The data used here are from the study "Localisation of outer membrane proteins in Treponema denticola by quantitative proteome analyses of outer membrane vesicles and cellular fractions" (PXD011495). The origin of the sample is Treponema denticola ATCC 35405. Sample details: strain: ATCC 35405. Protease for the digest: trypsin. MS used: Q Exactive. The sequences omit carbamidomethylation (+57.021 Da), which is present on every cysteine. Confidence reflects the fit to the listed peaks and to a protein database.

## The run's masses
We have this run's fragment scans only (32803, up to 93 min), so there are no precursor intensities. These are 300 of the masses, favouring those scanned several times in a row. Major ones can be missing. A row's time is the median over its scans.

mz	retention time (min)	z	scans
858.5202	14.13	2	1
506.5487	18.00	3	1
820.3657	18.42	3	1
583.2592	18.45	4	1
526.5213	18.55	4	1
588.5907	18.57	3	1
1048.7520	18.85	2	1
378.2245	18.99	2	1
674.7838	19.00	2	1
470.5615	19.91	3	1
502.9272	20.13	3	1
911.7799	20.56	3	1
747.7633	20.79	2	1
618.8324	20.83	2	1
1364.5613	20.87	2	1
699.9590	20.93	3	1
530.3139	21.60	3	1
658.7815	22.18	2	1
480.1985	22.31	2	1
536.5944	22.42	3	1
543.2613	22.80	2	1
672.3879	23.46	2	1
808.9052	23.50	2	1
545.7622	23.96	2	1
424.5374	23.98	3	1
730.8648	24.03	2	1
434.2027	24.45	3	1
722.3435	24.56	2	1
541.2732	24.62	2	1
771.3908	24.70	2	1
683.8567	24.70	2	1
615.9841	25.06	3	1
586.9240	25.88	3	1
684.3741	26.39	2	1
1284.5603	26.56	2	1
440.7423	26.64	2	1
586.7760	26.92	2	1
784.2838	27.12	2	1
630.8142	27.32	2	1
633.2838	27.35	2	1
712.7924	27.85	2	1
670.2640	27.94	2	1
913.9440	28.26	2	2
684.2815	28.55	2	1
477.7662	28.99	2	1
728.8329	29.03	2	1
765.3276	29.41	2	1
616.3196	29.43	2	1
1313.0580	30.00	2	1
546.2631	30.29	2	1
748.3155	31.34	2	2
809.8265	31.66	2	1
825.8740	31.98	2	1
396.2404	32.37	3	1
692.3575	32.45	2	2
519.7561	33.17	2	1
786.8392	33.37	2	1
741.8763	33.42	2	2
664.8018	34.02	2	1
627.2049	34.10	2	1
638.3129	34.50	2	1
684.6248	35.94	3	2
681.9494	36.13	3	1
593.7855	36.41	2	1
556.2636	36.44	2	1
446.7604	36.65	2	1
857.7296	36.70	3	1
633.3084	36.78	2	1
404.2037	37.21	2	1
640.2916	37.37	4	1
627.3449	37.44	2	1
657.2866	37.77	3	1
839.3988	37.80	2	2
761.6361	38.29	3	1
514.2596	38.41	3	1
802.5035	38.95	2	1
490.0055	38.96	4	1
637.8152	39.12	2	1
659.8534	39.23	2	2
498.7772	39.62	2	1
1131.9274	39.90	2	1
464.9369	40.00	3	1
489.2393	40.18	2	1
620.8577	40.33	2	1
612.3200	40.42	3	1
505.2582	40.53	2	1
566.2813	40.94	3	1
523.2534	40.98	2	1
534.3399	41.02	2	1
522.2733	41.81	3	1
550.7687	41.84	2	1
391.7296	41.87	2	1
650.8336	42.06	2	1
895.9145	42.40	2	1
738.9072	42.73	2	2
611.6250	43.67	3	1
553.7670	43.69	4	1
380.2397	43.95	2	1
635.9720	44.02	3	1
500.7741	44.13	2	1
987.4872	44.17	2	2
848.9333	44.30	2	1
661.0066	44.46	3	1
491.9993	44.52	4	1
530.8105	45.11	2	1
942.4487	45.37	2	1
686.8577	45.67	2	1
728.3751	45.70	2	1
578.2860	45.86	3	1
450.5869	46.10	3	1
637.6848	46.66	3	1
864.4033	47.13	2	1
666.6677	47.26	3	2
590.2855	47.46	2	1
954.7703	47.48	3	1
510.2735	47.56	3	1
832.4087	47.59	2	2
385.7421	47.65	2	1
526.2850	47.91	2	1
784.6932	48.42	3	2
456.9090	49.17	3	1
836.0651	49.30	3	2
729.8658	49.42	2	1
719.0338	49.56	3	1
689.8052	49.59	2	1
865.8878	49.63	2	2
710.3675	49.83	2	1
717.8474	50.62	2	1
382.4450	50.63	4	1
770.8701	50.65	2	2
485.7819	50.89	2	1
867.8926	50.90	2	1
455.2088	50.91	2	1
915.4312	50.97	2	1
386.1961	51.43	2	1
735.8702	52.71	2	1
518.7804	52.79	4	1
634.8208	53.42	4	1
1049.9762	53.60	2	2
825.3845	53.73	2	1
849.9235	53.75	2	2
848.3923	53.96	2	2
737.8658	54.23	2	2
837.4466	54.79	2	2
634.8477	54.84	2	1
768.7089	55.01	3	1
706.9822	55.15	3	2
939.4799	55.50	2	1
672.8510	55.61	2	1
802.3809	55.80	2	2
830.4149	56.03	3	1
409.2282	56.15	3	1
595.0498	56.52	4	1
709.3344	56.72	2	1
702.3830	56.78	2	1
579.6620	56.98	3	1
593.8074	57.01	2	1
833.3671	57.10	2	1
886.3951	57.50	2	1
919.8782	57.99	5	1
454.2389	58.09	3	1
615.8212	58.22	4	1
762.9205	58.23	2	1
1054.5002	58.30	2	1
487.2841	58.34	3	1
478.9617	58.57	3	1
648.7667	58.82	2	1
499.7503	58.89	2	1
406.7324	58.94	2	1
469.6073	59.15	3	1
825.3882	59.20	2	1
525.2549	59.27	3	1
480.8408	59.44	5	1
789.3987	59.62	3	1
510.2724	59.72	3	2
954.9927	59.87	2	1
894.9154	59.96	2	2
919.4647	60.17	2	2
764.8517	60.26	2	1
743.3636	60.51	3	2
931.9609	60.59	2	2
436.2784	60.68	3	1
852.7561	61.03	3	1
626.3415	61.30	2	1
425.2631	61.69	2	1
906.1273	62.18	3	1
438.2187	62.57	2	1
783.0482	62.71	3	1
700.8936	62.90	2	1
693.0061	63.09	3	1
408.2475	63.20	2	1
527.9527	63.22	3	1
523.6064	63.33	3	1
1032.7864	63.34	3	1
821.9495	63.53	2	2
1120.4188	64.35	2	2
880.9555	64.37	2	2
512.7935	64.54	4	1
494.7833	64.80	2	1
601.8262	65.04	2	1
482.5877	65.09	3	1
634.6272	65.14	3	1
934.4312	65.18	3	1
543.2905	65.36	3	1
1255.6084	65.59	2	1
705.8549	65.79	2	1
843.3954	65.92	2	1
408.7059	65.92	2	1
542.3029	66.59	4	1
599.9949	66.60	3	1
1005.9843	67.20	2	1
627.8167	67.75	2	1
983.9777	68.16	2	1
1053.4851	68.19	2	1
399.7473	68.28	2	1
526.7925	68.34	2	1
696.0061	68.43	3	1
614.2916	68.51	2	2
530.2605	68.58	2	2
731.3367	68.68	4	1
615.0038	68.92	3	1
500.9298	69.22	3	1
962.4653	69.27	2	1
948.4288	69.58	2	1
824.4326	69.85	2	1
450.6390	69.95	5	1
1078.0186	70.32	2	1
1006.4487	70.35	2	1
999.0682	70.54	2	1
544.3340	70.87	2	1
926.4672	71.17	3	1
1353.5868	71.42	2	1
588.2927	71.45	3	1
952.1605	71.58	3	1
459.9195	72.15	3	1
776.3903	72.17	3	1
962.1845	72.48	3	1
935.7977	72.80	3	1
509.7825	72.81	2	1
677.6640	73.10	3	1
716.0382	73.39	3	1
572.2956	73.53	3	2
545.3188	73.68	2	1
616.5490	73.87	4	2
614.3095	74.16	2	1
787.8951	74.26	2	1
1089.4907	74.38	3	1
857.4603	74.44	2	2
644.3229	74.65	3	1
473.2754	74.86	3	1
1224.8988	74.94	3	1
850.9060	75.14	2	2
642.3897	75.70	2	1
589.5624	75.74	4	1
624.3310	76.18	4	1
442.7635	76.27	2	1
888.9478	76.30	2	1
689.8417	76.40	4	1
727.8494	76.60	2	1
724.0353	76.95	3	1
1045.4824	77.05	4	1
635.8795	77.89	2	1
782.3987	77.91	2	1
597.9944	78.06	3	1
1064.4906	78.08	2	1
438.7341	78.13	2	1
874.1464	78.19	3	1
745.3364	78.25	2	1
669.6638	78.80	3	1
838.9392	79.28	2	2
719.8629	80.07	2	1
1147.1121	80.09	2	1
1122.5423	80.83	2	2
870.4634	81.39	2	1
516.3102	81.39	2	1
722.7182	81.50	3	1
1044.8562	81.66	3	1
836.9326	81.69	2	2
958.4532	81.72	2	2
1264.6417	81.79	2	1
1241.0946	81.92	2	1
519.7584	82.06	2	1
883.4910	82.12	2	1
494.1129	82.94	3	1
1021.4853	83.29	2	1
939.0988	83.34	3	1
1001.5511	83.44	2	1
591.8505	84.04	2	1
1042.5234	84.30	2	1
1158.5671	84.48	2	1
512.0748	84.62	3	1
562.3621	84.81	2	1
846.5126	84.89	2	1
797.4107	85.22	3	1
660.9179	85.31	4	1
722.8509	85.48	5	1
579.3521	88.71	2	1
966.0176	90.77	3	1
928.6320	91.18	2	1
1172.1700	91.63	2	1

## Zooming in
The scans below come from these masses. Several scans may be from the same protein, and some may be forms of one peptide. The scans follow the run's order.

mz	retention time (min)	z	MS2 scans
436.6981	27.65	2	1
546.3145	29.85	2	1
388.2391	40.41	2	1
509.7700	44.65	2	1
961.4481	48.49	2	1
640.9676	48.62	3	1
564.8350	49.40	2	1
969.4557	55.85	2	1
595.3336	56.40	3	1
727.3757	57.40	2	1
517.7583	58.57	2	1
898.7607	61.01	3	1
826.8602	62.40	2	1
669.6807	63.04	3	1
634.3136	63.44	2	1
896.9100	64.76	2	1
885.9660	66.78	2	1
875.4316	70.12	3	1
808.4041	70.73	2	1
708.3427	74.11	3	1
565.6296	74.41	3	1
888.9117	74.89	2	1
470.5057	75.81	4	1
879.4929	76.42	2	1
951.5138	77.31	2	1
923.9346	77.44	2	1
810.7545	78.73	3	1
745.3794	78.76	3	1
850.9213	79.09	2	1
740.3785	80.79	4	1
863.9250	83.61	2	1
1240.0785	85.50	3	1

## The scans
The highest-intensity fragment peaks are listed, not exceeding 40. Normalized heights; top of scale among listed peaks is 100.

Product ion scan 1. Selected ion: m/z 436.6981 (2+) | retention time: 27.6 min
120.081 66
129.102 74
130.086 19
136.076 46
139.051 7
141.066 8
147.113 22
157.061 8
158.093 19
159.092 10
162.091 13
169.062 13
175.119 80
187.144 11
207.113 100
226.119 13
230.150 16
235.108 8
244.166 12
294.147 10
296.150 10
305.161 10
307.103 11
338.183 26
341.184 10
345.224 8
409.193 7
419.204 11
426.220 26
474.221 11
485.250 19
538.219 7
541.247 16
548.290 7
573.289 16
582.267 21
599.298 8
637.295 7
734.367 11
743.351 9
Ranked matches:
  EGSNFYR (confidence 0.99)
Assignments:
imm. F 120.081
imm. Y 136.076
y1-NH3+ 158.093
b2-H2O+ 169.062
y1+ 175.119
y2+ 338.183
y3+ 485.250
y4-NH3+ 582.267
y4+ 599.298
y6+ 743.351

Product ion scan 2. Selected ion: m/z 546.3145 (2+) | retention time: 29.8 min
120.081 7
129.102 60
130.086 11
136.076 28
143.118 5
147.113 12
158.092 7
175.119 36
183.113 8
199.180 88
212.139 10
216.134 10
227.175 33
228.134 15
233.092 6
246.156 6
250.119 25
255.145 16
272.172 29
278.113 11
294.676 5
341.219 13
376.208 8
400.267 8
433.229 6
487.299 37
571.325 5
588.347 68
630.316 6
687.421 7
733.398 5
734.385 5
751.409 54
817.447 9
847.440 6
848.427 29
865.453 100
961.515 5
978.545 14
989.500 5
Ranked matches:
  LLNYTSKPR (confidence 0.99)
Assignments:
imm. Y 136.076
y1-NH3+ 158.092
y1+ 175.119
a2+ 199.180
internal SK 216.134
b2+ 227.175
internal LN 228.134
internal NY-CO 250.119
y2-NH3+ 255.145
y2+ 272.172
internal NY 278.113
y5++ 294.676
b3+ 341.219
y6++ 376.208
y3+ 400.267
y7++ 433.229
y4+ 487.299
y5-NH3+ 571.325
y5+ 588.347
y6-H2O+ 733.398
y6-NH3+ 734.385
y6+ 751.409
y7-H2O+ 847.440
y7-NH3+ 848.427
y7+ 865.453
y8-NH3+ 961.515
y8+ 978.545

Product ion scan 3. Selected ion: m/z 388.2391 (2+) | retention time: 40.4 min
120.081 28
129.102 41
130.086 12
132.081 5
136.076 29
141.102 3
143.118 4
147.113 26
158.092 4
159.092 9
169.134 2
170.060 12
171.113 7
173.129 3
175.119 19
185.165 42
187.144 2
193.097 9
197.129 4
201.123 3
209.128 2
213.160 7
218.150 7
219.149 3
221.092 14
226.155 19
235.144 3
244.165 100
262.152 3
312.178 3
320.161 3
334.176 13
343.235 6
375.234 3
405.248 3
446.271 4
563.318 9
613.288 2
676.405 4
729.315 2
Ranked matches:
  VLGYVPK (confidence 0.99)
Assignments:
y1-H2O+ 129.102
y1-NH3+ 130.086
imm. Y 136.076
internal LG-CO 143.118
y1+ 147.113
internal VP-CO 169.134
internal LG 171.113
a2+ 185.165
internal GY-CO 193.097
internal VP 197.129
b2+ 213.160
internal GY 221.092
y2-H2O+ 226.155
y2+ 244.165
internal GYV 320.161
internal LGY 334.176
y3+ 343.235
y5+ 563.318
y6+ 676.405

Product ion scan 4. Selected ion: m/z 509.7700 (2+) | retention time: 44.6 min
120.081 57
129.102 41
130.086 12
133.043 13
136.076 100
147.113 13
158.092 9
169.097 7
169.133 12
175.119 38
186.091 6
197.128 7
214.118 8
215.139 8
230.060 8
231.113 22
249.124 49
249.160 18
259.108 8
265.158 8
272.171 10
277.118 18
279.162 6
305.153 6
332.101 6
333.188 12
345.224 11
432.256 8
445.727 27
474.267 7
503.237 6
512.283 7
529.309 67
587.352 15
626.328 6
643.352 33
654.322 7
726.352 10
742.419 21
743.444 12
Ranked matches:
  EFVNPVSAR (confidence 0.99)
Assignments:
imm. F 120.081
y1-NH3+ 158.092
internal PV-CO 169.133
y1+ 175.119
internal PV 197.128
internal VN 214.118
a2+ 249.124
b2-H2O+ 259.108
y5++ 265.158
b2+ 277.118
y3+ 333.188
y4+ 432.256
y5-NH3+ 512.283
y5+ 529.309
y6-NH3+ 626.328
y6+ 643.352
y7+ 742.419

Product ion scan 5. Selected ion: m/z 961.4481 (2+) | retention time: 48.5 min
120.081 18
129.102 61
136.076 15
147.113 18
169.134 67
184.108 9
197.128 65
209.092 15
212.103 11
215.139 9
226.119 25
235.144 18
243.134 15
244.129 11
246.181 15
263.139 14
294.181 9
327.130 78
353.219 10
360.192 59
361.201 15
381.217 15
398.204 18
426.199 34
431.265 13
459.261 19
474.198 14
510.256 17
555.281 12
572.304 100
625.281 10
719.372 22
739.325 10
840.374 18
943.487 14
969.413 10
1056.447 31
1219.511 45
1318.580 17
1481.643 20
Ranked matches:
  DKPVYVYSETNDESFK with an M+1 precursor (confidence 0.99)
Assignments:
imm. F 120.081
y1-H2O+ 129.102
imm. Y 136.076
y1+ 147.113
b2-H2O+ 226.119
b2+ 244.129
y2+ 294.181
internal PVY 360.192
y3+ 381.217
internal YVY 426.199
internal PVYV 459.261
y4+ 510.256
y5+ 625.281
y6+ 739.325
y7+ 840.374
y8+ 969.413
y9+ 1056.447
y10+ 1219.511
y11+ 1318.580
y12+ 1481.643

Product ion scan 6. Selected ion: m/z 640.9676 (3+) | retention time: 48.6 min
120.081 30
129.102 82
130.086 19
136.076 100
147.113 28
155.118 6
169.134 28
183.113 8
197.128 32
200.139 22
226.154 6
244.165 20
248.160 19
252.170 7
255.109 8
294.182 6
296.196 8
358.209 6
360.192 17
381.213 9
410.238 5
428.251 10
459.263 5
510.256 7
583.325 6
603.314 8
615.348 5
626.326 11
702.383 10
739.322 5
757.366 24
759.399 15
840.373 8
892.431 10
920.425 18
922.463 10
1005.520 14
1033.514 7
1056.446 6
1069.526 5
Ranked matches:
  DKPVYVYSETNDESFK (confidence 0.99)
Assignments:
imm. F 120.081
y1-H2O+ 129.102
y1-NH3+ 130.086
imm. Y 136.076
y1+ 147.113
y2+ 294.182
internal PVY 360.192
y3+ 381.213
internal PVYV 459.263
y4+ 510.256
b5+ 603.314
b6+ 702.383
y6+ 739.322
y7+ 840.373
y9+ 1056.446

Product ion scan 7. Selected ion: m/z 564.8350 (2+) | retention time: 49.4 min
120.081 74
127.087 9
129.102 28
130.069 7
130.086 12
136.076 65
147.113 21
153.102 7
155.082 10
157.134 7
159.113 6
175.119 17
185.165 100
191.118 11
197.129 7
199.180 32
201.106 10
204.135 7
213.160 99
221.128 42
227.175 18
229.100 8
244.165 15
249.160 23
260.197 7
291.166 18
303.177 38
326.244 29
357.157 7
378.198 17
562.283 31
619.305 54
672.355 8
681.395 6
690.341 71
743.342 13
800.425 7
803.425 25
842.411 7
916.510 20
Ranked matches:
  VILIAGPSSSGK (confidence 0.99)
Assignments:
internal GP-CO 127.087
y1-H2O+ 129.102
y1-NH3+ 130.086
y1+ 147.113
internal GP 155.082
a2+ 185.165
internal IL-CO 199.180
y2+ 204.135
b2+ 213.160
internal IL 227.175
y3+ 291.166
b3+ 326.244
y4+ 378.198
y6+ 562.283
y7+ 619.305
y8+ 690.341
y9+ 803.425
y10+ 916.510

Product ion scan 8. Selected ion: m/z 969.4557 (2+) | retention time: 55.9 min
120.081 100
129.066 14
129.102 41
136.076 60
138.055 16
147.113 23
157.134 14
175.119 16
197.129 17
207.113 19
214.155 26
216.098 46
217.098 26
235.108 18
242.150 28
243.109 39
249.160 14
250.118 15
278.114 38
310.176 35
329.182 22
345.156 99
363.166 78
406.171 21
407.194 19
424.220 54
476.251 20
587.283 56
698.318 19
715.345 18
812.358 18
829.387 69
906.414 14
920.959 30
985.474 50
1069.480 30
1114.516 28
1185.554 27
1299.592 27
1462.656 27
Ranked matches:
  FSQIYNAEGVNQYNYK (confidence 0.99)
Assignments:
imm. F 120.081
y1-H2O+ 129.102
imm. Y 136.076
y1+ 147.113
a2+ 207.113
internal QI-CO 214.155
internal SQ 216.098
b2-H2O+ 217.098
b2+ 235.108
internal QI 242.150
internal NQ 243.109
internal YN-CO 250.118
internal YN 278.114
y2+ 310.176
internal SQI 329.182
b3-H2O+ 345.156
b3+ 363.166
internal NQY 406.171
y3-NH3+ 407.194
y3+ 424.220
b4+ 476.251
y4+ 587.283
y5-NH3+ 698.318
y5+ 715.345
y6-NH3+ 812.358
y6+ 829.387
y8+ 985.474
y9+ 1114.516
y10+ 1185.554
y11+ 1299.592
y12+ 1462.656

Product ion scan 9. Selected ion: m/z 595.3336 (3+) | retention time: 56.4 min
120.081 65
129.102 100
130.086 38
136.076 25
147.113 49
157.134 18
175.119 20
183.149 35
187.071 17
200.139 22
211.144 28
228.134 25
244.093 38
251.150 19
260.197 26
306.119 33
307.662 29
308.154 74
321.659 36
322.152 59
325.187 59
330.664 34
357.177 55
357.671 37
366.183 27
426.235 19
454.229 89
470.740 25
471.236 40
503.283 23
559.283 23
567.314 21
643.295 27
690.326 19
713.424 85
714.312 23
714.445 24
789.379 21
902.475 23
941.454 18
Ranked matches:
  QGHLSHAINIPLNEIK (confidence 0.90)
Assignments:
y1-H2O+ 129.102
y1-NH3+ 130.086
y1+ 147.113
internal IP-CO 183.149
internal IN-CO 200.139
internal IP 211.144
internal IN 228.134
internal NE 244.093
internal HL 251.150
y2+ 260.197
b3-NH3+ 306.119
b6-H2O++ 321.659
b6-NH3++ 322.152
internal NIP 325.187
b6++ 330.664
b7-H2O++ 357.177
b7-NH3++ 357.671
b7++ 366.183
internal PLNE 454.229
b9-H2O++ 470.740
b9-NH3++ 471.236
y4+ 503.283
internal PLNEI 567.314
b6-NH3+ 643.295
y6+ 713.424
b9-NH3+ 941.454

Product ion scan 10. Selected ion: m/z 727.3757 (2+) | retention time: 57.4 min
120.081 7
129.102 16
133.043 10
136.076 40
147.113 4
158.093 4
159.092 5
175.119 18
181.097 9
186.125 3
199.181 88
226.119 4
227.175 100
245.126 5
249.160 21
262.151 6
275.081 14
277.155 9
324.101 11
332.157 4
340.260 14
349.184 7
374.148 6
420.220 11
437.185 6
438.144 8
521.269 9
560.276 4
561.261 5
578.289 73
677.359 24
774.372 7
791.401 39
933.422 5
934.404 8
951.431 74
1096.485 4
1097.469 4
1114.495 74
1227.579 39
Ranked matches:
  LLLYCNVGTASSR (confidence 0.99)
Assignments:
imm. C(cam) 133.043
imm. Y 136.076
y1-NH3+ 158.093
y1+ 175.119
a2+ 199.181
b2+ 227.175
y2-NH3+ 245.126
internal LY-CO 249.160
y2+ 262.151
internal CN 275.081
internal LY 277.155
internal YC 324.101
y3-NH3+ 332.157
b3+ 340.260
y3+ 349.184
internal CNV 374.148
y4+ 420.220
internal LYC 437.185
internal YCN 438.144
y5+ 521.269
y6-H2O+ 560.276
y6-NH3+ 561.261
y6+ 578.289
y7+ 677.359
y8-NH3+ 774.372
y8+ 791.401
y9-H2O+ 933.422
y9-NH3+ 934.404
y9+ 951.431
y10-H2O+ 1096.485
y10-NH3+ 1097.469
y10+ 1114.495
y11+ 1227.579

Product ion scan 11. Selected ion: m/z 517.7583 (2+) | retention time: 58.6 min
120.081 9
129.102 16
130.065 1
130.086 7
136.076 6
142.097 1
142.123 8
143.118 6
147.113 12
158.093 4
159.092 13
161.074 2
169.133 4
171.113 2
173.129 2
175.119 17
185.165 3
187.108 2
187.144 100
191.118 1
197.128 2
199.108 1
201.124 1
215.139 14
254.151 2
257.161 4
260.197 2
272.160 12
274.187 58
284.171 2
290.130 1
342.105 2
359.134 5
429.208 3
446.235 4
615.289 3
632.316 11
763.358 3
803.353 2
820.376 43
Ranked matches:
  TIGMWGDVR (confidence 0.99)
Assignments:
internal IG-CO 143.118
y1-NH3+ 158.093
imm. W 159.092
internal IG 171.113
y1+ 175.119
a2+ 187.144
b2-H2O+ 197.128
b2+ 215.139
b3-H2O+ 254.151
y2-NH3+ 257.161
b3+ 272.160
y2+ 274.187
internal WGD 359.134
y4-NH3+ 429.208
y4+ 446.235
y5-NH3+ 615.289
y5+ 632.316
y6+ 763.358
y7-NH3+ 803.353
y7+ 820.376

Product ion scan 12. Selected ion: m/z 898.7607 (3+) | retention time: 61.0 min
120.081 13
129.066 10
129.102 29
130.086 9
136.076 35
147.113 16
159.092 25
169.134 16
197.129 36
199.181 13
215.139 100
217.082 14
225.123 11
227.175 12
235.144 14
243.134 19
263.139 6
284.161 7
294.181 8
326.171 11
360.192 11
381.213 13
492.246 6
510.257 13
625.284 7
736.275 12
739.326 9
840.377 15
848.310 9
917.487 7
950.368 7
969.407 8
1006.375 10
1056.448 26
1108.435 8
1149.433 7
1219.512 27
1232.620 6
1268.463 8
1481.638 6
Ranked matches:
  EITDWKDKPVYVYSETNDESFK with an M+1 precursor (confidence 0.99)
Assignments:
imm. F 120.081
y1-H2O+ 129.102
y1-NH3+ 130.086
imm. Y 136.076
y1+ 147.113
imm. W 159.092
internal PV-CO 169.134
internal PV 197.129
a2+ 215.139
internal TD 217.082
b2-H2O+ 225.123
internal VY-CO 235.144
b2+ 243.134
internal VY 263.139
y2+ 294.181
b3-H2O+ 326.171
internal PVY 360.192
y3+ 381.213
y4-H2O+ 492.246
y4+ 510.257
y5+ 625.284
y6+ 739.326
y7+ 840.377
y8+ 969.407
y9+ 1056.448
y10+ 1219.512
y12+ 1481.638

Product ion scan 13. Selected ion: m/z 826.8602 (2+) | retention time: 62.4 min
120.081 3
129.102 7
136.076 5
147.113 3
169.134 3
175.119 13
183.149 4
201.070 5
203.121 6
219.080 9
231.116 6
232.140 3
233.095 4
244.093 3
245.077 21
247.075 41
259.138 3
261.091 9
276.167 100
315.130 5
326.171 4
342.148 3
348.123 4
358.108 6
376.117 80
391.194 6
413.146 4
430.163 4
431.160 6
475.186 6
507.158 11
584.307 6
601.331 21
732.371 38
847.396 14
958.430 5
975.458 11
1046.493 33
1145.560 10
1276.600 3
Ranked matches:
  MDEMVAQDMPIDTR with an M+1 precursor (confidence 0.99)
Assignments:
y1+ 175.119
internal MV-CO 203.121
a2+ 219.080
internal MV 231.116
internal EM-CO 233.095
internal QD 244.093
internal DE 245.077
b2+ 247.075
y2-NH3+ 259.138
internal EM 261.091
y2+ 276.167
internal AQD 315.130
internal PID 326.171
a3+ 348.123
b3-H2O+ 358.108
b3+ 376.117
y3+ 391.194
internal DEMV 475.186
b4+ 507.158
y5-NH3+ 584.307
y5+ 601.331
y6+ 732.371
y7+ 847.396
y8-NH3+ 958.430
y8+ 975.458
y9+ 1046.493
y10+ 1145.560
y11+ 1276.600

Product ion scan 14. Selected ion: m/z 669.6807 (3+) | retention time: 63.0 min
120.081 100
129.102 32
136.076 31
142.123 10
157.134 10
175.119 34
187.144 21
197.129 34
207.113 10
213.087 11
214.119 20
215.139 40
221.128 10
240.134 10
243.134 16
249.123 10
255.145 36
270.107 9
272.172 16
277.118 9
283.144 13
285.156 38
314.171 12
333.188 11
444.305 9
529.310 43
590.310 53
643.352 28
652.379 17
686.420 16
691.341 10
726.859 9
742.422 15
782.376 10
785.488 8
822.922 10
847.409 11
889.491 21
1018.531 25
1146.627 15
Ranked matches:
  ITFPDGTQKEFVNPVSAR with an M+1 precursor (confidence 0.90)
Assignments:
imm. F 120.081
y1+ 175.119
a2+ 187.144
b2-H2O+ 197.129
internal PD 213.087
internal VN 214.119
b2+ 215.139
internal TF-CO 221.128
internal TF 249.123
internal PDG 270.107
internal EF 277.118
y3+ 333.188
y5+ 529.310
y6+ 643.352
y7+ 742.422
y15++ 822.922
y8+ 889.491
y9+ 1018.531
y10+ 1146.627

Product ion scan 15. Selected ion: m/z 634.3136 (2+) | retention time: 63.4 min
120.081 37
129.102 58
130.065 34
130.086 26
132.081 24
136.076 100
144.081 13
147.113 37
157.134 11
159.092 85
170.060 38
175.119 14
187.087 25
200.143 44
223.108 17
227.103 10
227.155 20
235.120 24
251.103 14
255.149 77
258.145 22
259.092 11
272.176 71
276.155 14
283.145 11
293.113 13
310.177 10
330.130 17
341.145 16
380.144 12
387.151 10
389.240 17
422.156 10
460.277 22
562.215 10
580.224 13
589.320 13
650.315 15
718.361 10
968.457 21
Ranked matches:
  WLSYEEALEK (confidence 0.99)
Assignments:
y1-H2O+ 129.102
y1-NH3+ 130.086
imm. Y 136.076
y1+ 147.113
imm. W 159.092
internal SY-CO 223.108
internal SY 251.103
y2-H2O+ 258.145
internal EE 259.092
a2+ 272.176
y2+ 276.155
internal YE 293.113
internal EEA 330.130
internal SYE 380.144
y3+ 389.240
internal YEE 422.156
y4+ 460.277
y5+ 589.320
y6+ 718.361
y8+ 968.457

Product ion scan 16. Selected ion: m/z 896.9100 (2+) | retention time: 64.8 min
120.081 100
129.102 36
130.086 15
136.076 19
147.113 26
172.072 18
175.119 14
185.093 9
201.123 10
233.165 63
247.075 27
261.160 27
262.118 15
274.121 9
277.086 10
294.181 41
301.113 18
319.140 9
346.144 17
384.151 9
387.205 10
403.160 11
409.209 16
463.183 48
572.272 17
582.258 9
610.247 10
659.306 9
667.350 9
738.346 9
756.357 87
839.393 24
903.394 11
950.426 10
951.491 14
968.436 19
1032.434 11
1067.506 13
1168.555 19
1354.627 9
Ranked matches:
  LFNGETVEM(ox)PSYDFK (confidence 0.99)
Assignments:
imm. F 120.081
y1-H2O+ 129.102
y1-NH3+ 130.086
imm. Y 136.076
y1+ 147.113
internal NG 172.072
internal PS 185.093
internal TV 201.123
a2+ 233.165
b2+ 261.160
internal FN 262.118
internal EM(ox) 277.086
y2+ 294.181
internal NGE 301.113
internal FNG 319.140
y3+ 409.209
internal PSYD 463.183
y4+ 572.272
internal PSYDF 610.247
y5+ 659.306
y6-H2O+ 738.346
y6+ 756.357
y7-CH4SO+ 839.393
y7+ 903.394
y8-CH4SO+ 968.436
y8+ 1032.434
y9-CH4SO+ 1067.506
y10-CH4SO+ 1168.555

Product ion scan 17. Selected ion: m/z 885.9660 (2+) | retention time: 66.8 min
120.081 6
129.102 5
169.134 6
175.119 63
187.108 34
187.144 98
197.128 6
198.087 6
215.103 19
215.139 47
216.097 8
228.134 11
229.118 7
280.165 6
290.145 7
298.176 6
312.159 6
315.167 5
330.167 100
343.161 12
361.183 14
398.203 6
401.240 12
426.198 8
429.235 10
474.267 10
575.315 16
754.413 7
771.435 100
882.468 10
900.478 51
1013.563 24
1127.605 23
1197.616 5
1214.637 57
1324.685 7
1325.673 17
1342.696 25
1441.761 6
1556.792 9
Ranked matches:
  TIDVQSNIEPVTLADR (confidence 0.99)
Assignments:
y1+ 175.119
internal DV-CO 187.108
a2+ 187.144
b2-H2O+ 197.128
internal QS-H2O 198.087
internal DV 215.103
b2+ 215.139
internal QS 216.097
internal VQ 228.134
internal ID 229.118
internal PVT-H2O 280.165
y2+ 290.145
internal PVT 298.176
b3-H2O+ 312.159
internal VQS 315.167
b3+ 330.167
internal DVQ 343.161
y3+ 361.183
a4+ 401.240
b4+ 429.235
y4+ 474.267
y5+ 575.315
y7-NH3+ 754.413
y7+ 771.435
y8-H2O+ 882.468
y8+ 900.478
y9+ 1013.563
y10+ 1127.605
y11-NH3+ 1197.616
y11+ 1214.637
y12-H2O+ 1324.685
y12-NH3+ 1325.673
y12+ 1342.696
y13+ 1441.761
y14+ 1556.792

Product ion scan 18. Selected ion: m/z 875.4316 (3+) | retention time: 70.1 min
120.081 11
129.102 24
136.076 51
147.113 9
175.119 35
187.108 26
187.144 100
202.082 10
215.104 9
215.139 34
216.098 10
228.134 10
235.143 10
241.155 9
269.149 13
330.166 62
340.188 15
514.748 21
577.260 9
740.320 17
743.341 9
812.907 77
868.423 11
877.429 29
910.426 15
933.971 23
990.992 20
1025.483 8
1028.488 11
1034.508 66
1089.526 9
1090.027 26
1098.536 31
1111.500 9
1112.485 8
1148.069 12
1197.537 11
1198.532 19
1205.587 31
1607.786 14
Compared with scan 17, the neutral mass is about 853.36 Da heavier. The peaks in common include that scan's b2+, b3+ and y1+.
Ranked matches:
  TIDVQSNIEPVTLADREGSNFYR (confidence 0.90)
Assignments:
imm. F 120.081
imm. Y 136.076
y1+ 175.119
internal DV-CO 187.108
a2+ 187.144
internal SN 202.082
internal DV 215.104
b2+ 215.139
internal QS 216.098
internal VQ 228.134
b3+ 330.166
internal IEP 340.188
y8++ 514.748
y6+ 743.341
y14++ 812.907
y15-H2O++ 868.423
y15++ 877.429
y16++ 933.971
y17++ 990.992
y8+ 1028.488
y18++ 1034.508
y19-H2O++ 1089.526
y19-NH3++ 1090.027
y19++ 1098.536
y20++ 1148.069
y10-NH3+ 1197.537
y21++ 1205.587
y14-NH3+ 1607.786

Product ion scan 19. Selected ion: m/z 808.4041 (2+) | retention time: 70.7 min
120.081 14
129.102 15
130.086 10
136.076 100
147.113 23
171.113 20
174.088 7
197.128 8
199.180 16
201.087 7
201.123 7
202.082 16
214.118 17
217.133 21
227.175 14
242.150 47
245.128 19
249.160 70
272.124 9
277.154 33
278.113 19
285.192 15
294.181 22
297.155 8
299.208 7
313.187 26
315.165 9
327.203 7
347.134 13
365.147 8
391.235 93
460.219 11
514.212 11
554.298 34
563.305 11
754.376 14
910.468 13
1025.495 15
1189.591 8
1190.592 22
Ranked matches:
  IYNSIDGVAEYPFK (confidence 0.99)
Assignments:
imm. F 120.081
y1-H2O+ 129.102
y1-NH3+ 130.086
imm. Y 136.076
y1+ 147.113
internal VA 171.113
internal NS-CO 174.088
internal AE 201.087
internal SI 201.123
internal NS 202.082
internal PF-CO 217.133
internal PF 245.128
a2+ 249.160
internal DGV 272.124
b2+ 277.154
internal YN 278.113
y2+ 294.181
internal NSI-H2O 297.155
internal NSI 315.165
internal YNS-H2O 347.134
internal YNS 365.147
y3+ 391.235
b4-H2O+ 460.219
y4+ 554.298
y6+ 754.376
y8+ 910.468
y9+ 1025.495

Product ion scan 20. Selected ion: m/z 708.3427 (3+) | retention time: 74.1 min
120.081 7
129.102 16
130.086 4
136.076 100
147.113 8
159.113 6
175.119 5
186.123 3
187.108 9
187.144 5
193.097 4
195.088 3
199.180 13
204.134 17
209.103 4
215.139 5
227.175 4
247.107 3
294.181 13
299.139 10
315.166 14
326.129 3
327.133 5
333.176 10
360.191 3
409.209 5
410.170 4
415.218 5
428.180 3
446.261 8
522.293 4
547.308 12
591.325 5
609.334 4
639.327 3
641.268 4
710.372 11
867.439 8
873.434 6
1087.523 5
Ranked matches:
  LLMGHSLDYGYYYTLEGK (confidence 0.99)
Assignments:
y1-H2O+ 129.102
y1-NH3+ 130.086
imm. Y 136.076
y1+ 147.113
y2-H2O+ 186.123
y2-NH3+ 187.108
internal TL-CO 187.144
internal GH 195.088
a2+ 199.180
y2+ 204.134
internal TL 215.139
b2+ 227.175
internal YY-CO 299.139
y3-H2O+ 315.166
internal MGH 326.129
internal YY 327.133
y3+ 333.176
internal YYT-H2O 410.170
internal YYT 428.180
y4+ 446.261
y5+ 547.308
b6+ 639.327
y6+ 710.372
b8+ 867.439
y7+ 873.434
b10+ 1087.523

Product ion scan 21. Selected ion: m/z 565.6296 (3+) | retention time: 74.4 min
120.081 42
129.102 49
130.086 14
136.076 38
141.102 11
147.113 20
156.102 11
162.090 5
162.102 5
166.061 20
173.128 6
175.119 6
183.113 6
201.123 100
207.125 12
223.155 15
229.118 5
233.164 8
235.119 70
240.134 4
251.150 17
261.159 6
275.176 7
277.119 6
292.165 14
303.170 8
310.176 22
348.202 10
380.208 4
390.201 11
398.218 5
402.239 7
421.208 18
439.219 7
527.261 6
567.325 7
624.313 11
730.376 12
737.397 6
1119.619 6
Ranked matches:
  DIPHLFEIYKEYK (confidence 0.99)
Assignments:
imm. F 120.081
y1-H2O+ 129.102
y1-NH3+ 130.086
imm. Y 136.076
y1+ 147.113
a2+ 201.123
internal PH-CO 207.125
internal HL-CO 223.155
b2+ 229.118
internal LF-CO 233.164
internal PH 235.119
internal HL 251.150
internal LF 261.159
internal FE 277.119
y2-H2O+ 292.165
y2+ 310.176
internal IPH 348.202
internal LFE 390.201
internal HLF 398.218
y3-H2O+ 421.208
y3+ 439.219
internal HLFE 527.261
internal PHLFE 624.313
y5+ 730.376
internal PHLFEI 737.397

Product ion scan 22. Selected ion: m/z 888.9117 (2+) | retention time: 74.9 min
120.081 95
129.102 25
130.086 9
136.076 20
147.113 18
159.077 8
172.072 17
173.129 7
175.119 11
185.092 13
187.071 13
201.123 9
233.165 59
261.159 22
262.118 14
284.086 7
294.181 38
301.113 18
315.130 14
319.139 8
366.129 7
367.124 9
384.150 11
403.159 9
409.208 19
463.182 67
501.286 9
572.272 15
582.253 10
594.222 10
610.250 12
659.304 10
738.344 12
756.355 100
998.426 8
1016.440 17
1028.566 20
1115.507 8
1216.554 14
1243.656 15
Against scan 16, this peptide measures about 16.00 Da lighter. Shared peaks include that scan's b2+, y1+, y2+, y3+, y4+, y5+ and y6+. Shifted by that mass: scan 16's y8+ to 1016.440.
Ranked matches:
  LFNGETVEMPSYDFK (confidence 0.99)
Assignments:
imm. F 120.081
y1-H2O+ 129.102
y1-NH3+ 130.086
imm. Y 136.076
y1+ 147.113
internal GE-CO 159.077
internal NG 172.072
internal TV-CO 173.129
internal PS 185.092
internal GE 187.071
internal TV 201.123
a2+ 233.165
b2+ 261.159
internal FN 262.118
y2+ 294.181
internal NGE 301.113
internal FNG 319.139
internal SYD 366.129
y3+ 409.208
internal PSYD 463.182
y4+ 572.272
internal PSYDF 610.250
y5+ 659.304
y6-H2O+ 738.344
y6+ 756.355
y8-H2O+ 998.426
y8+ 1016.440
y9+ 1115.507
y10+ 1216.554

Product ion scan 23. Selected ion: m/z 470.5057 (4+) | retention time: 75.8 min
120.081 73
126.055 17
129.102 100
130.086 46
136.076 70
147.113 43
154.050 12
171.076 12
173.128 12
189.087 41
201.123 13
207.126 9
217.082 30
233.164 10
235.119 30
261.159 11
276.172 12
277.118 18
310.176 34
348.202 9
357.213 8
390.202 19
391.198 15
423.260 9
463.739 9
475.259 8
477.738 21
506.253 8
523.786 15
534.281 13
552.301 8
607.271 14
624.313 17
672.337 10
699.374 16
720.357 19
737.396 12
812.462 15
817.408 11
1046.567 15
Ranked matches:
  LSEFKDIPHLFEIYK (confidence 0.99)
Assignments:
imm. F 120.081
y1-H2O+ 129.102
y1-NH3+ 130.086
imm. Y 136.076
y1+ 147.113
a2+ 173.128
internal SE-CO 189.087
b2+ 201.123
internal PH-CO 207.126
internal SE 217.082
internal LF-CO 233.164
internal PH 235.119
internal LF 261.159
internal FK 276.172
internal EF 277.118
y2+ 310.176
internal IPH 348.202
internal KDI 357.213
internal LFE 390.202
internal FKD 391.198
y3+ 423.260
y7++ 475.259
y8++ 523.786
b9++ 534.281
y4+ 552.301
internal PHLFE 624.313
y5+ 699.374
b6+ 720.357
internal PHLFEI 737.396
y6+ 812.462
y8+ 1046.567

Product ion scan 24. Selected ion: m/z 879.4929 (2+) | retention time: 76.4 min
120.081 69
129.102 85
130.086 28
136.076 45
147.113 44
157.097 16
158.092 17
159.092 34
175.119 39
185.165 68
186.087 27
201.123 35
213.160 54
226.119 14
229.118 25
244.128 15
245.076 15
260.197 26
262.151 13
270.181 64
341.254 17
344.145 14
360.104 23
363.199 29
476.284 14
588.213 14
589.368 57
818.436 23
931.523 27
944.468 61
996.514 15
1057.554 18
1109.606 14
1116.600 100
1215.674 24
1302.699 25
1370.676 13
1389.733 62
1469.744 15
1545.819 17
Ranked matches:
  LVGVSSVGQLNDLITSR (confidence 0.99)
Assignments:
internal VG-CO 129.102
internal VG 157.097
y1-NH3+ 158.092
y1+ 175.119
a2+ 185.165
internal GQ 186.087
internal DL-CO 201.123
b2+ 213.160
internal GVS-H2O 226.119
internal DL 229.118
internal GVS 244.128
y2+ 262.151
b3+ 270.181
y3+ 363.199
y4+ 476.284
y5+ 589.368
y7+ 818.436
y8+ 931.523
y10+ 1116.600
y11+ 1215.674
y12+ 1302.699
y13+ 1389.733
y15+ 1545.819

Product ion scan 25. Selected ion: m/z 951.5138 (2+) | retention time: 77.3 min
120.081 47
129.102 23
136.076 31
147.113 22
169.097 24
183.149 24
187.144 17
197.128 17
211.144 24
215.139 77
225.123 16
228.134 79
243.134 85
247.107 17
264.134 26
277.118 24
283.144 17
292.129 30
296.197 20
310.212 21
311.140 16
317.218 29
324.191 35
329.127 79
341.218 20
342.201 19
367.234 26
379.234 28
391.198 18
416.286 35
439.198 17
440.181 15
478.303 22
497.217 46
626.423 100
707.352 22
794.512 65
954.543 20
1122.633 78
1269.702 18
Ranked matches:
  ELVQYFPACPAPIVGIK (confidence 0.99)
Assignments:
imm. F 120.081
y1-H2O+ 129.102
imm. Y 136.076
y1+ 147.113
internal PA 169.097
internal PI-CO 183.149
internal PI 211.144
a2+ 215.139
b2-H2O+ 225.123
internal VQ 228.134
b2+ 243.134
internal QY-CO 264.134
internal YF-CO 283.144
internal QY 292.129
internal PIV 310.212
internal YF 311.140
y3+ 317.218
b3-H2O+ 324.191
internal PAC 329.127
internal LVQ 341.218
b3+ 342.201
internal PIVG 367.234
internal PAPI 379.234
internal VQY 391.198
y4+ 416.286
internal QYF 439.198
internal PAPIV 478.303
internal PACPA 497.217
y6+ 626.423
y8+ 794.512
y9+ 954.543
y11+ 1122.633
y12+ 1269.702

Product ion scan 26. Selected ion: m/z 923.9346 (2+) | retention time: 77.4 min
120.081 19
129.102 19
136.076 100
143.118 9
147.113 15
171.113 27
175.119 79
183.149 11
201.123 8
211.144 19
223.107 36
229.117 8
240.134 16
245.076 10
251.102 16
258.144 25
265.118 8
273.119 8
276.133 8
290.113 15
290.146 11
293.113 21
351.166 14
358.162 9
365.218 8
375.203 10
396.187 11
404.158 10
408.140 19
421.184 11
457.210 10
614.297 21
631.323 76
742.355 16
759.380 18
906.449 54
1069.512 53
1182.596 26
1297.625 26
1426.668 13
Ranked matches:
  LGSYEDLYFQPLMDR (confidence 0.99)
Assignments:
imm. F 120.081
imm. Y 136.076
a2+ 143.118
b2+ 171.113
y1+ 175.119
internal PL-CO 183.149
internal DL-CO 201.123
internal PL 211.144
internal SY-CO 223.107
internal DL 229.117
b3-H2O+ 240.134
internal ED 245.076
internal SY 251.102
b3+ 258.144
internal YE-CO 265.118
y2-NH3+ 273.119
internal FQ 276.133
y2+ 290.146
internal YE 293.113
internal EDL 358.162
y3-NH3+ 404.158
internal YED 408.140
y3+ 421.184
internal PLMD 457.210
y5-NH3+ 614.297
y5+ 631.323
y6-NH3+ 742.355
y6+ 759.380
y7+ 906.449
y8+ 1069.512
y9+ 1182.596
y10+ 1297.625

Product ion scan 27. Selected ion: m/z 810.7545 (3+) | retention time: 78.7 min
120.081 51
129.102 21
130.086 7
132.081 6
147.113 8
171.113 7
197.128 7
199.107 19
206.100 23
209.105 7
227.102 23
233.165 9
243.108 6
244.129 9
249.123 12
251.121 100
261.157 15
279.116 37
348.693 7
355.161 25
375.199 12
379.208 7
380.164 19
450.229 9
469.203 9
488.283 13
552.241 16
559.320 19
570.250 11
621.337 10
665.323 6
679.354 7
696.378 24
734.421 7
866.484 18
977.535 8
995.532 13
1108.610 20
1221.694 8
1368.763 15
Ranked matches:
  MFTPEQNTIFILEGIHALNNK (confidence 0.99)
Assignments:
imm. F 120.081
y1-H2O+ 129.102
y1-NH3+ 130.086
y1+ 147.113
internal GI 171.113
internal TP 199.107
internal HA 209.105
internal PE 227.102
internal QN 243.108
y2-NH3+ 244.129
internal FT 249.123
a2+ 251.121
y2+ 261.157
b2+ 279.116
y6++ 348.693
internal PEQ 355.161
y3+ 375.199
internal GIHA 379.208
b3+ 380.164
internal PEQN 469.203
y4+ 488.283
y5+ 559.320
internal PEQNT 570.250
y6-NH3+ 679.354
y6+ 696.378
y8+ 866.484
y9+ 995.532
y10+ 1108.610
y11+ 1221.694
y12+ 1368.763

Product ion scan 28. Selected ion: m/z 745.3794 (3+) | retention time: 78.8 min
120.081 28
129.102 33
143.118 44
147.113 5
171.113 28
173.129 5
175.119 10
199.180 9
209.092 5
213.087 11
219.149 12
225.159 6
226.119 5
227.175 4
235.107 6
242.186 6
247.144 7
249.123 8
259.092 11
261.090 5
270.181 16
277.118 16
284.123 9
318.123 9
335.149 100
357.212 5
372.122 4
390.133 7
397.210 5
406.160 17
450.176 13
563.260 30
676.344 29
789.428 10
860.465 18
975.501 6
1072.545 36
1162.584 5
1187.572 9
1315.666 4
Ranked matches:
  GIVFEEMLKDPDALILDCR (confidence 0.99)
Assignments:
imm. F 120.081
a2+ 143.118
b2+ 171.113
y1+ 175.119
internal LI-CO 199.180
internal DP 213.087
internal VF-CO 219.149
internal LI 227.175
a3+ 242.186
internal VF 247.144
internal FE-CO 249.123
internal EE 259.092
internal EM 261.090
b3+ 270.181
internal FE 277.118
internal PDA 284.123
y2-NH3+ 318.123
y2+ 335.149
internal LKD 357.212
internal EEM-H2O 372.122
internal EEM 390.133
internal PDAL 397.210
internal FEE 406.160
y3+ 450.176
y4+ 563.260
y5+ 676.344
y6+ 789.428
y7+ 860.465
y8+ 975.501
y9+ 1072.545
b10+ 1162.584
y10+ 1187.572
y11+ 1315.666

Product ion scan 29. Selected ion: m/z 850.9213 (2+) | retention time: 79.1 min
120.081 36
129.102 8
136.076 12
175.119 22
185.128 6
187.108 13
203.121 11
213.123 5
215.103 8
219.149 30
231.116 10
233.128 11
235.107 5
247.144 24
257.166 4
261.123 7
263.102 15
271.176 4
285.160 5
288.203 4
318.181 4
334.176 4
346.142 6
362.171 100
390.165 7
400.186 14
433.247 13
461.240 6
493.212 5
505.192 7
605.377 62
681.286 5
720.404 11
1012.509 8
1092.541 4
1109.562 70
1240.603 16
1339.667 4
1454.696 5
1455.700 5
Ranked matches:
  VFDVMPYEDGFLLR (confidence 0.99)
Assignments:
imm. F 120.081
imm. Y 136.076
y1+ 175.119
internal DV-CO 187.108
internal VM-CO 203.121
internal DV 215.103
a2+ 219.149
internal VM 231.116
internal PY-CO 233.128
internal FD-CO 235.107
b2+ 247.144
internal PY 261.123
internal FD 263.102
y2-NH3+ 271.176
y2+ 288.203
internal GFL 318.181
a3+ 334.176
internal DVM 346.142
b3+ 362.171
internal PYE 390.165
a4+ 433.247
b4+ 461.240
internal FDVM 493.212
internal PYED 505.192
y5+ 605.377
y6+ 720.404
y8+ 1012.509
y9-NH3+ 1092.541
y9+ 1109.562
y10+ 1240.603
y11+ 1339.667
y12+ 1454.696
y12+ 13C 1455.700

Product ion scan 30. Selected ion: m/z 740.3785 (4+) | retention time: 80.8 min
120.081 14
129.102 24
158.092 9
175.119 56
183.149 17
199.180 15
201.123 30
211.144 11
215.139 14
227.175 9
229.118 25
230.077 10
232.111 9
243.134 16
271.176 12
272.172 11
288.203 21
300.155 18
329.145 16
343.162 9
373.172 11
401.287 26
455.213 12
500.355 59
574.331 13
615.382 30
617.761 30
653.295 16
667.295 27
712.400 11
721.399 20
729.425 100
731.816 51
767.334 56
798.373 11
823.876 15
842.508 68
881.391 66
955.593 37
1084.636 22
Ranked matches:
  KEDGRPDFECVEALDIELLNDVLLR (confidence 0.99)
Assignments:
imm. F 120.081
y1-NH3+ 158.092
y1+ 175.119
internal LL-CO 199.180
internal VE-CO 201.123
internal IE-CO 215.139
internal LL 227.175
internal VE 229.118
internal ND 230.077
internal IE 243.134
y2-NH3+ 271.176
y2+ 288.203
internal VEA 300.155
internal NDV 329.145
internal LND 343.162
b3+ 373.172
y3+ 401.287
y4+ 500.355
y5+ 615.382
b10++ 617.761
b11++ 667.295
y6-NH3+ 712.400
y6+ 729.425
b12++ 731.816
b13++ 767.334
b7+ 798.373
b14++ 823.876
y7+ 842.508
b15++ 881.391
y8+ 955.593
y9+ 1084.636

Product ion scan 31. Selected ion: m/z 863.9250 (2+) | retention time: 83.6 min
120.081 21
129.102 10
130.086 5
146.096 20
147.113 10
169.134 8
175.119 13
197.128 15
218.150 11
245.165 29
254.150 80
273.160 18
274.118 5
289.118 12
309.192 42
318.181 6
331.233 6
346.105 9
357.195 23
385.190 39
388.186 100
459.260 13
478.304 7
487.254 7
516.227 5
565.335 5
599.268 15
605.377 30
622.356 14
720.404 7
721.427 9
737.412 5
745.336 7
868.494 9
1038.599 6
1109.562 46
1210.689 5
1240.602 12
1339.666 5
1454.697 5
Relative to scan 29, the neutral mass is about 26.01 Da heavier. Shared peaks include that scan's y1+, y5+, y6+, y9+, y10+, y11+ and y12+. Moved by the same mass: that scan's b2+ to 273.160, b3+ to 388.186, b4+ to 487.254.
Ranked matches:
  (+26)-VFDVMPYEDGFLLR (confidence 0.80)
Assignments:
imm. F 120.081
y1+ 175.119
a2+ 245.165
b2+ 273.160
internal GFL 318.181
b3+ 388.186
a4+ 459.260
b4+ 487.254
y5+ 605.377
y6+ 720.404
y9+ 1109.562
y10+ 1240.602
y11+ 1339.666
y12+ 1454.697

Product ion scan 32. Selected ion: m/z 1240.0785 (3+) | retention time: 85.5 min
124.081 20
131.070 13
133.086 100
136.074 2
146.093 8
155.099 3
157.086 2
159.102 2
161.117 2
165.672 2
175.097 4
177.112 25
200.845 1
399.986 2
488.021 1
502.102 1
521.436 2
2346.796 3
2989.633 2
Ranked matches: unidentified

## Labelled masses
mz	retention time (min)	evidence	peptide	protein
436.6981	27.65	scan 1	EGSNFYR	Phosphoribulokinase/uridine kinase family protein (Q73KC9)
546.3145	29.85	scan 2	LLNYTSKPR	Phosphoribulokinase/uridine kinase family protein (Q73KC9)
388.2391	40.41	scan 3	VLGYVPK	Phosphoribulokinase/uridine kinase family protein (Q73KC9)
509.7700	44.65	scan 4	EFVNPVSAR	Phosphoribulokinase/uridine kinase family protein (Q73KC9)
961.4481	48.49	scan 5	DKPVYVYSETNDESFK with an M+1 precursor	Rhodanese-like domain protein (Q73PG0)
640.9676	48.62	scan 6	DKPVYVYSETNDESFK	Rhodanese-like domain protein (Q73PG0)
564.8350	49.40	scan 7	VILIAGPSSSGK	Phosphoribulokinase/uridine kinase family protein (Q73KC9)
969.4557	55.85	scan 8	FSQIYNAEGVNQYNYK	Rhodanese-like domain protein (Q73PG0)
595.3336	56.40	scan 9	QGHLSHAINIPLNEIK	Rhodanese-like domain protein (Q73PG0)
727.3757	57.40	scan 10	LLLYCNVGTASSR	Rhodanese-like domain protein (Q73PG0)
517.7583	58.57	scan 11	TIGMWGDVR	Phosphoribulokinase/uridine kinase family protein (Q73KC9)
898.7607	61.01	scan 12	EITDWKDKPVYVYSETNDESFK with an M+1 precursor	Rhodanese-like domain protein (Q73PG0)
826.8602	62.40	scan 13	MDEMVAQDMPIDTR with an M+1 precursor	Phosphoribulokinase/uridine kinase family protein (Q73KC9)
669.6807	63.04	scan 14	ITFPDGTQKEFVNPVSAR with an M+1 precursor	Phosphoribulokinase/uridine kinase family protein (Q73KC9)
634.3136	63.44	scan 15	WLSYEEALEK	Phosphoribulokinase/uridine kinase family protein (Q73KC9)
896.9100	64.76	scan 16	LFNGETVEM(ox)PSYDFK	Phosphoribulokinase/uridine kinase family protein (Q73KC9)
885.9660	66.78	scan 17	TIDVQSNIEPVTLADR	Phosphoribulokinase/uridine kinase family protein (Q73KC9)
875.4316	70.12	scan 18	TIDVQSNIEPVTLADREGSNFYR	Phosphoribulokinase/uridine kinase family protein (Q73KC9)
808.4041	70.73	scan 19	IYNSIDGVAEYPFK	Rhodanese-like domain protein (Q73PG0)
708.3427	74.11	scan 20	LLMGHSLDYGYYYTLEGK	Phosphoribulokinase/uridine kinase family protein (Q73KC9)
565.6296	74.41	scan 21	DIPHLFEIYKEYK	Phosphoribulokinase/uridine kinase family protein (Q73KC9)
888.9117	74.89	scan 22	LFNGETVEMPSYDFK	Phosphoribulokinase/uridine kinase family protein (Q73KC9)
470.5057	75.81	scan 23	LSEFKDIPHLFEIYK	Phosphoribulokinase/uridine kinase family protein (Q73KC9)
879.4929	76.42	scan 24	LVGVSSVGQLNDLITSR	Phosphoribulokinase/uridine kinase family protein (Q73KC9)
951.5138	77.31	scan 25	ELVQYFPACPAPIVGIK	Phosphoribulokinase/uridine kinase family protein (Q73KC9)
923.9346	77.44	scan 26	LGSYEDLYFQPLMDR	Phosphoribulokinase/uridine kinase family protein (Q73KC9)
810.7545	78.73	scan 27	MFTPEQNTIFILEGIHALNNK	Phosphoribulokinase/uridine kinase family protein (Q73KC9)
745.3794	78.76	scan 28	GIVFEEMLKDPDALILDCR	Rhodanese-like domain protein (Q73PG0)
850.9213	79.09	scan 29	VFDVMPYEDGFLLR	Phosphoribulokinase/uridine kinase family protein (Q73KC9)
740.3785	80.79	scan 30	KEDGRPDFECVEALDIELLNDVLLR	Phosphoribulokinase/uridine kinase family protein (Q73KC9)
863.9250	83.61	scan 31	(+26)-VFDVMPYEDGFLLR (uncertain)	Phosphoribulokinase/uridine kinase family protein (Q73KC9), if the peptide is right
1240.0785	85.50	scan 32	unknown	-

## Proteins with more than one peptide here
- Scans 1, 2, 3, 4, 7, 11, 13, 14, 15, 16, 17, 18, 20, 21, 22, 23, 24, 25, 26, 27, 29 and 30: 21 peptides of Phosphoribulokinase/uridine kinase family protein (TDE_2289, Q73KC9). These scans cover residues 6-40, 51-73, 93-110, 124-147, 159-167, 173-187, 193-206, 216-233, 238-254, 286-297, 310-316, 333-372, 382-402 and 456-464 of its 550 residues. Scan 31 may belong here too.
- Scans 5, 6, 8, 9, 10, 12, 19 and 28: 7 peptides of Rhodanese-like domain protein (TDE_0839, Q73PG0). These scans cover residues 59-74, 79-100, 110-125, 134-152, 187-199 and 212-225 of its 235 residues.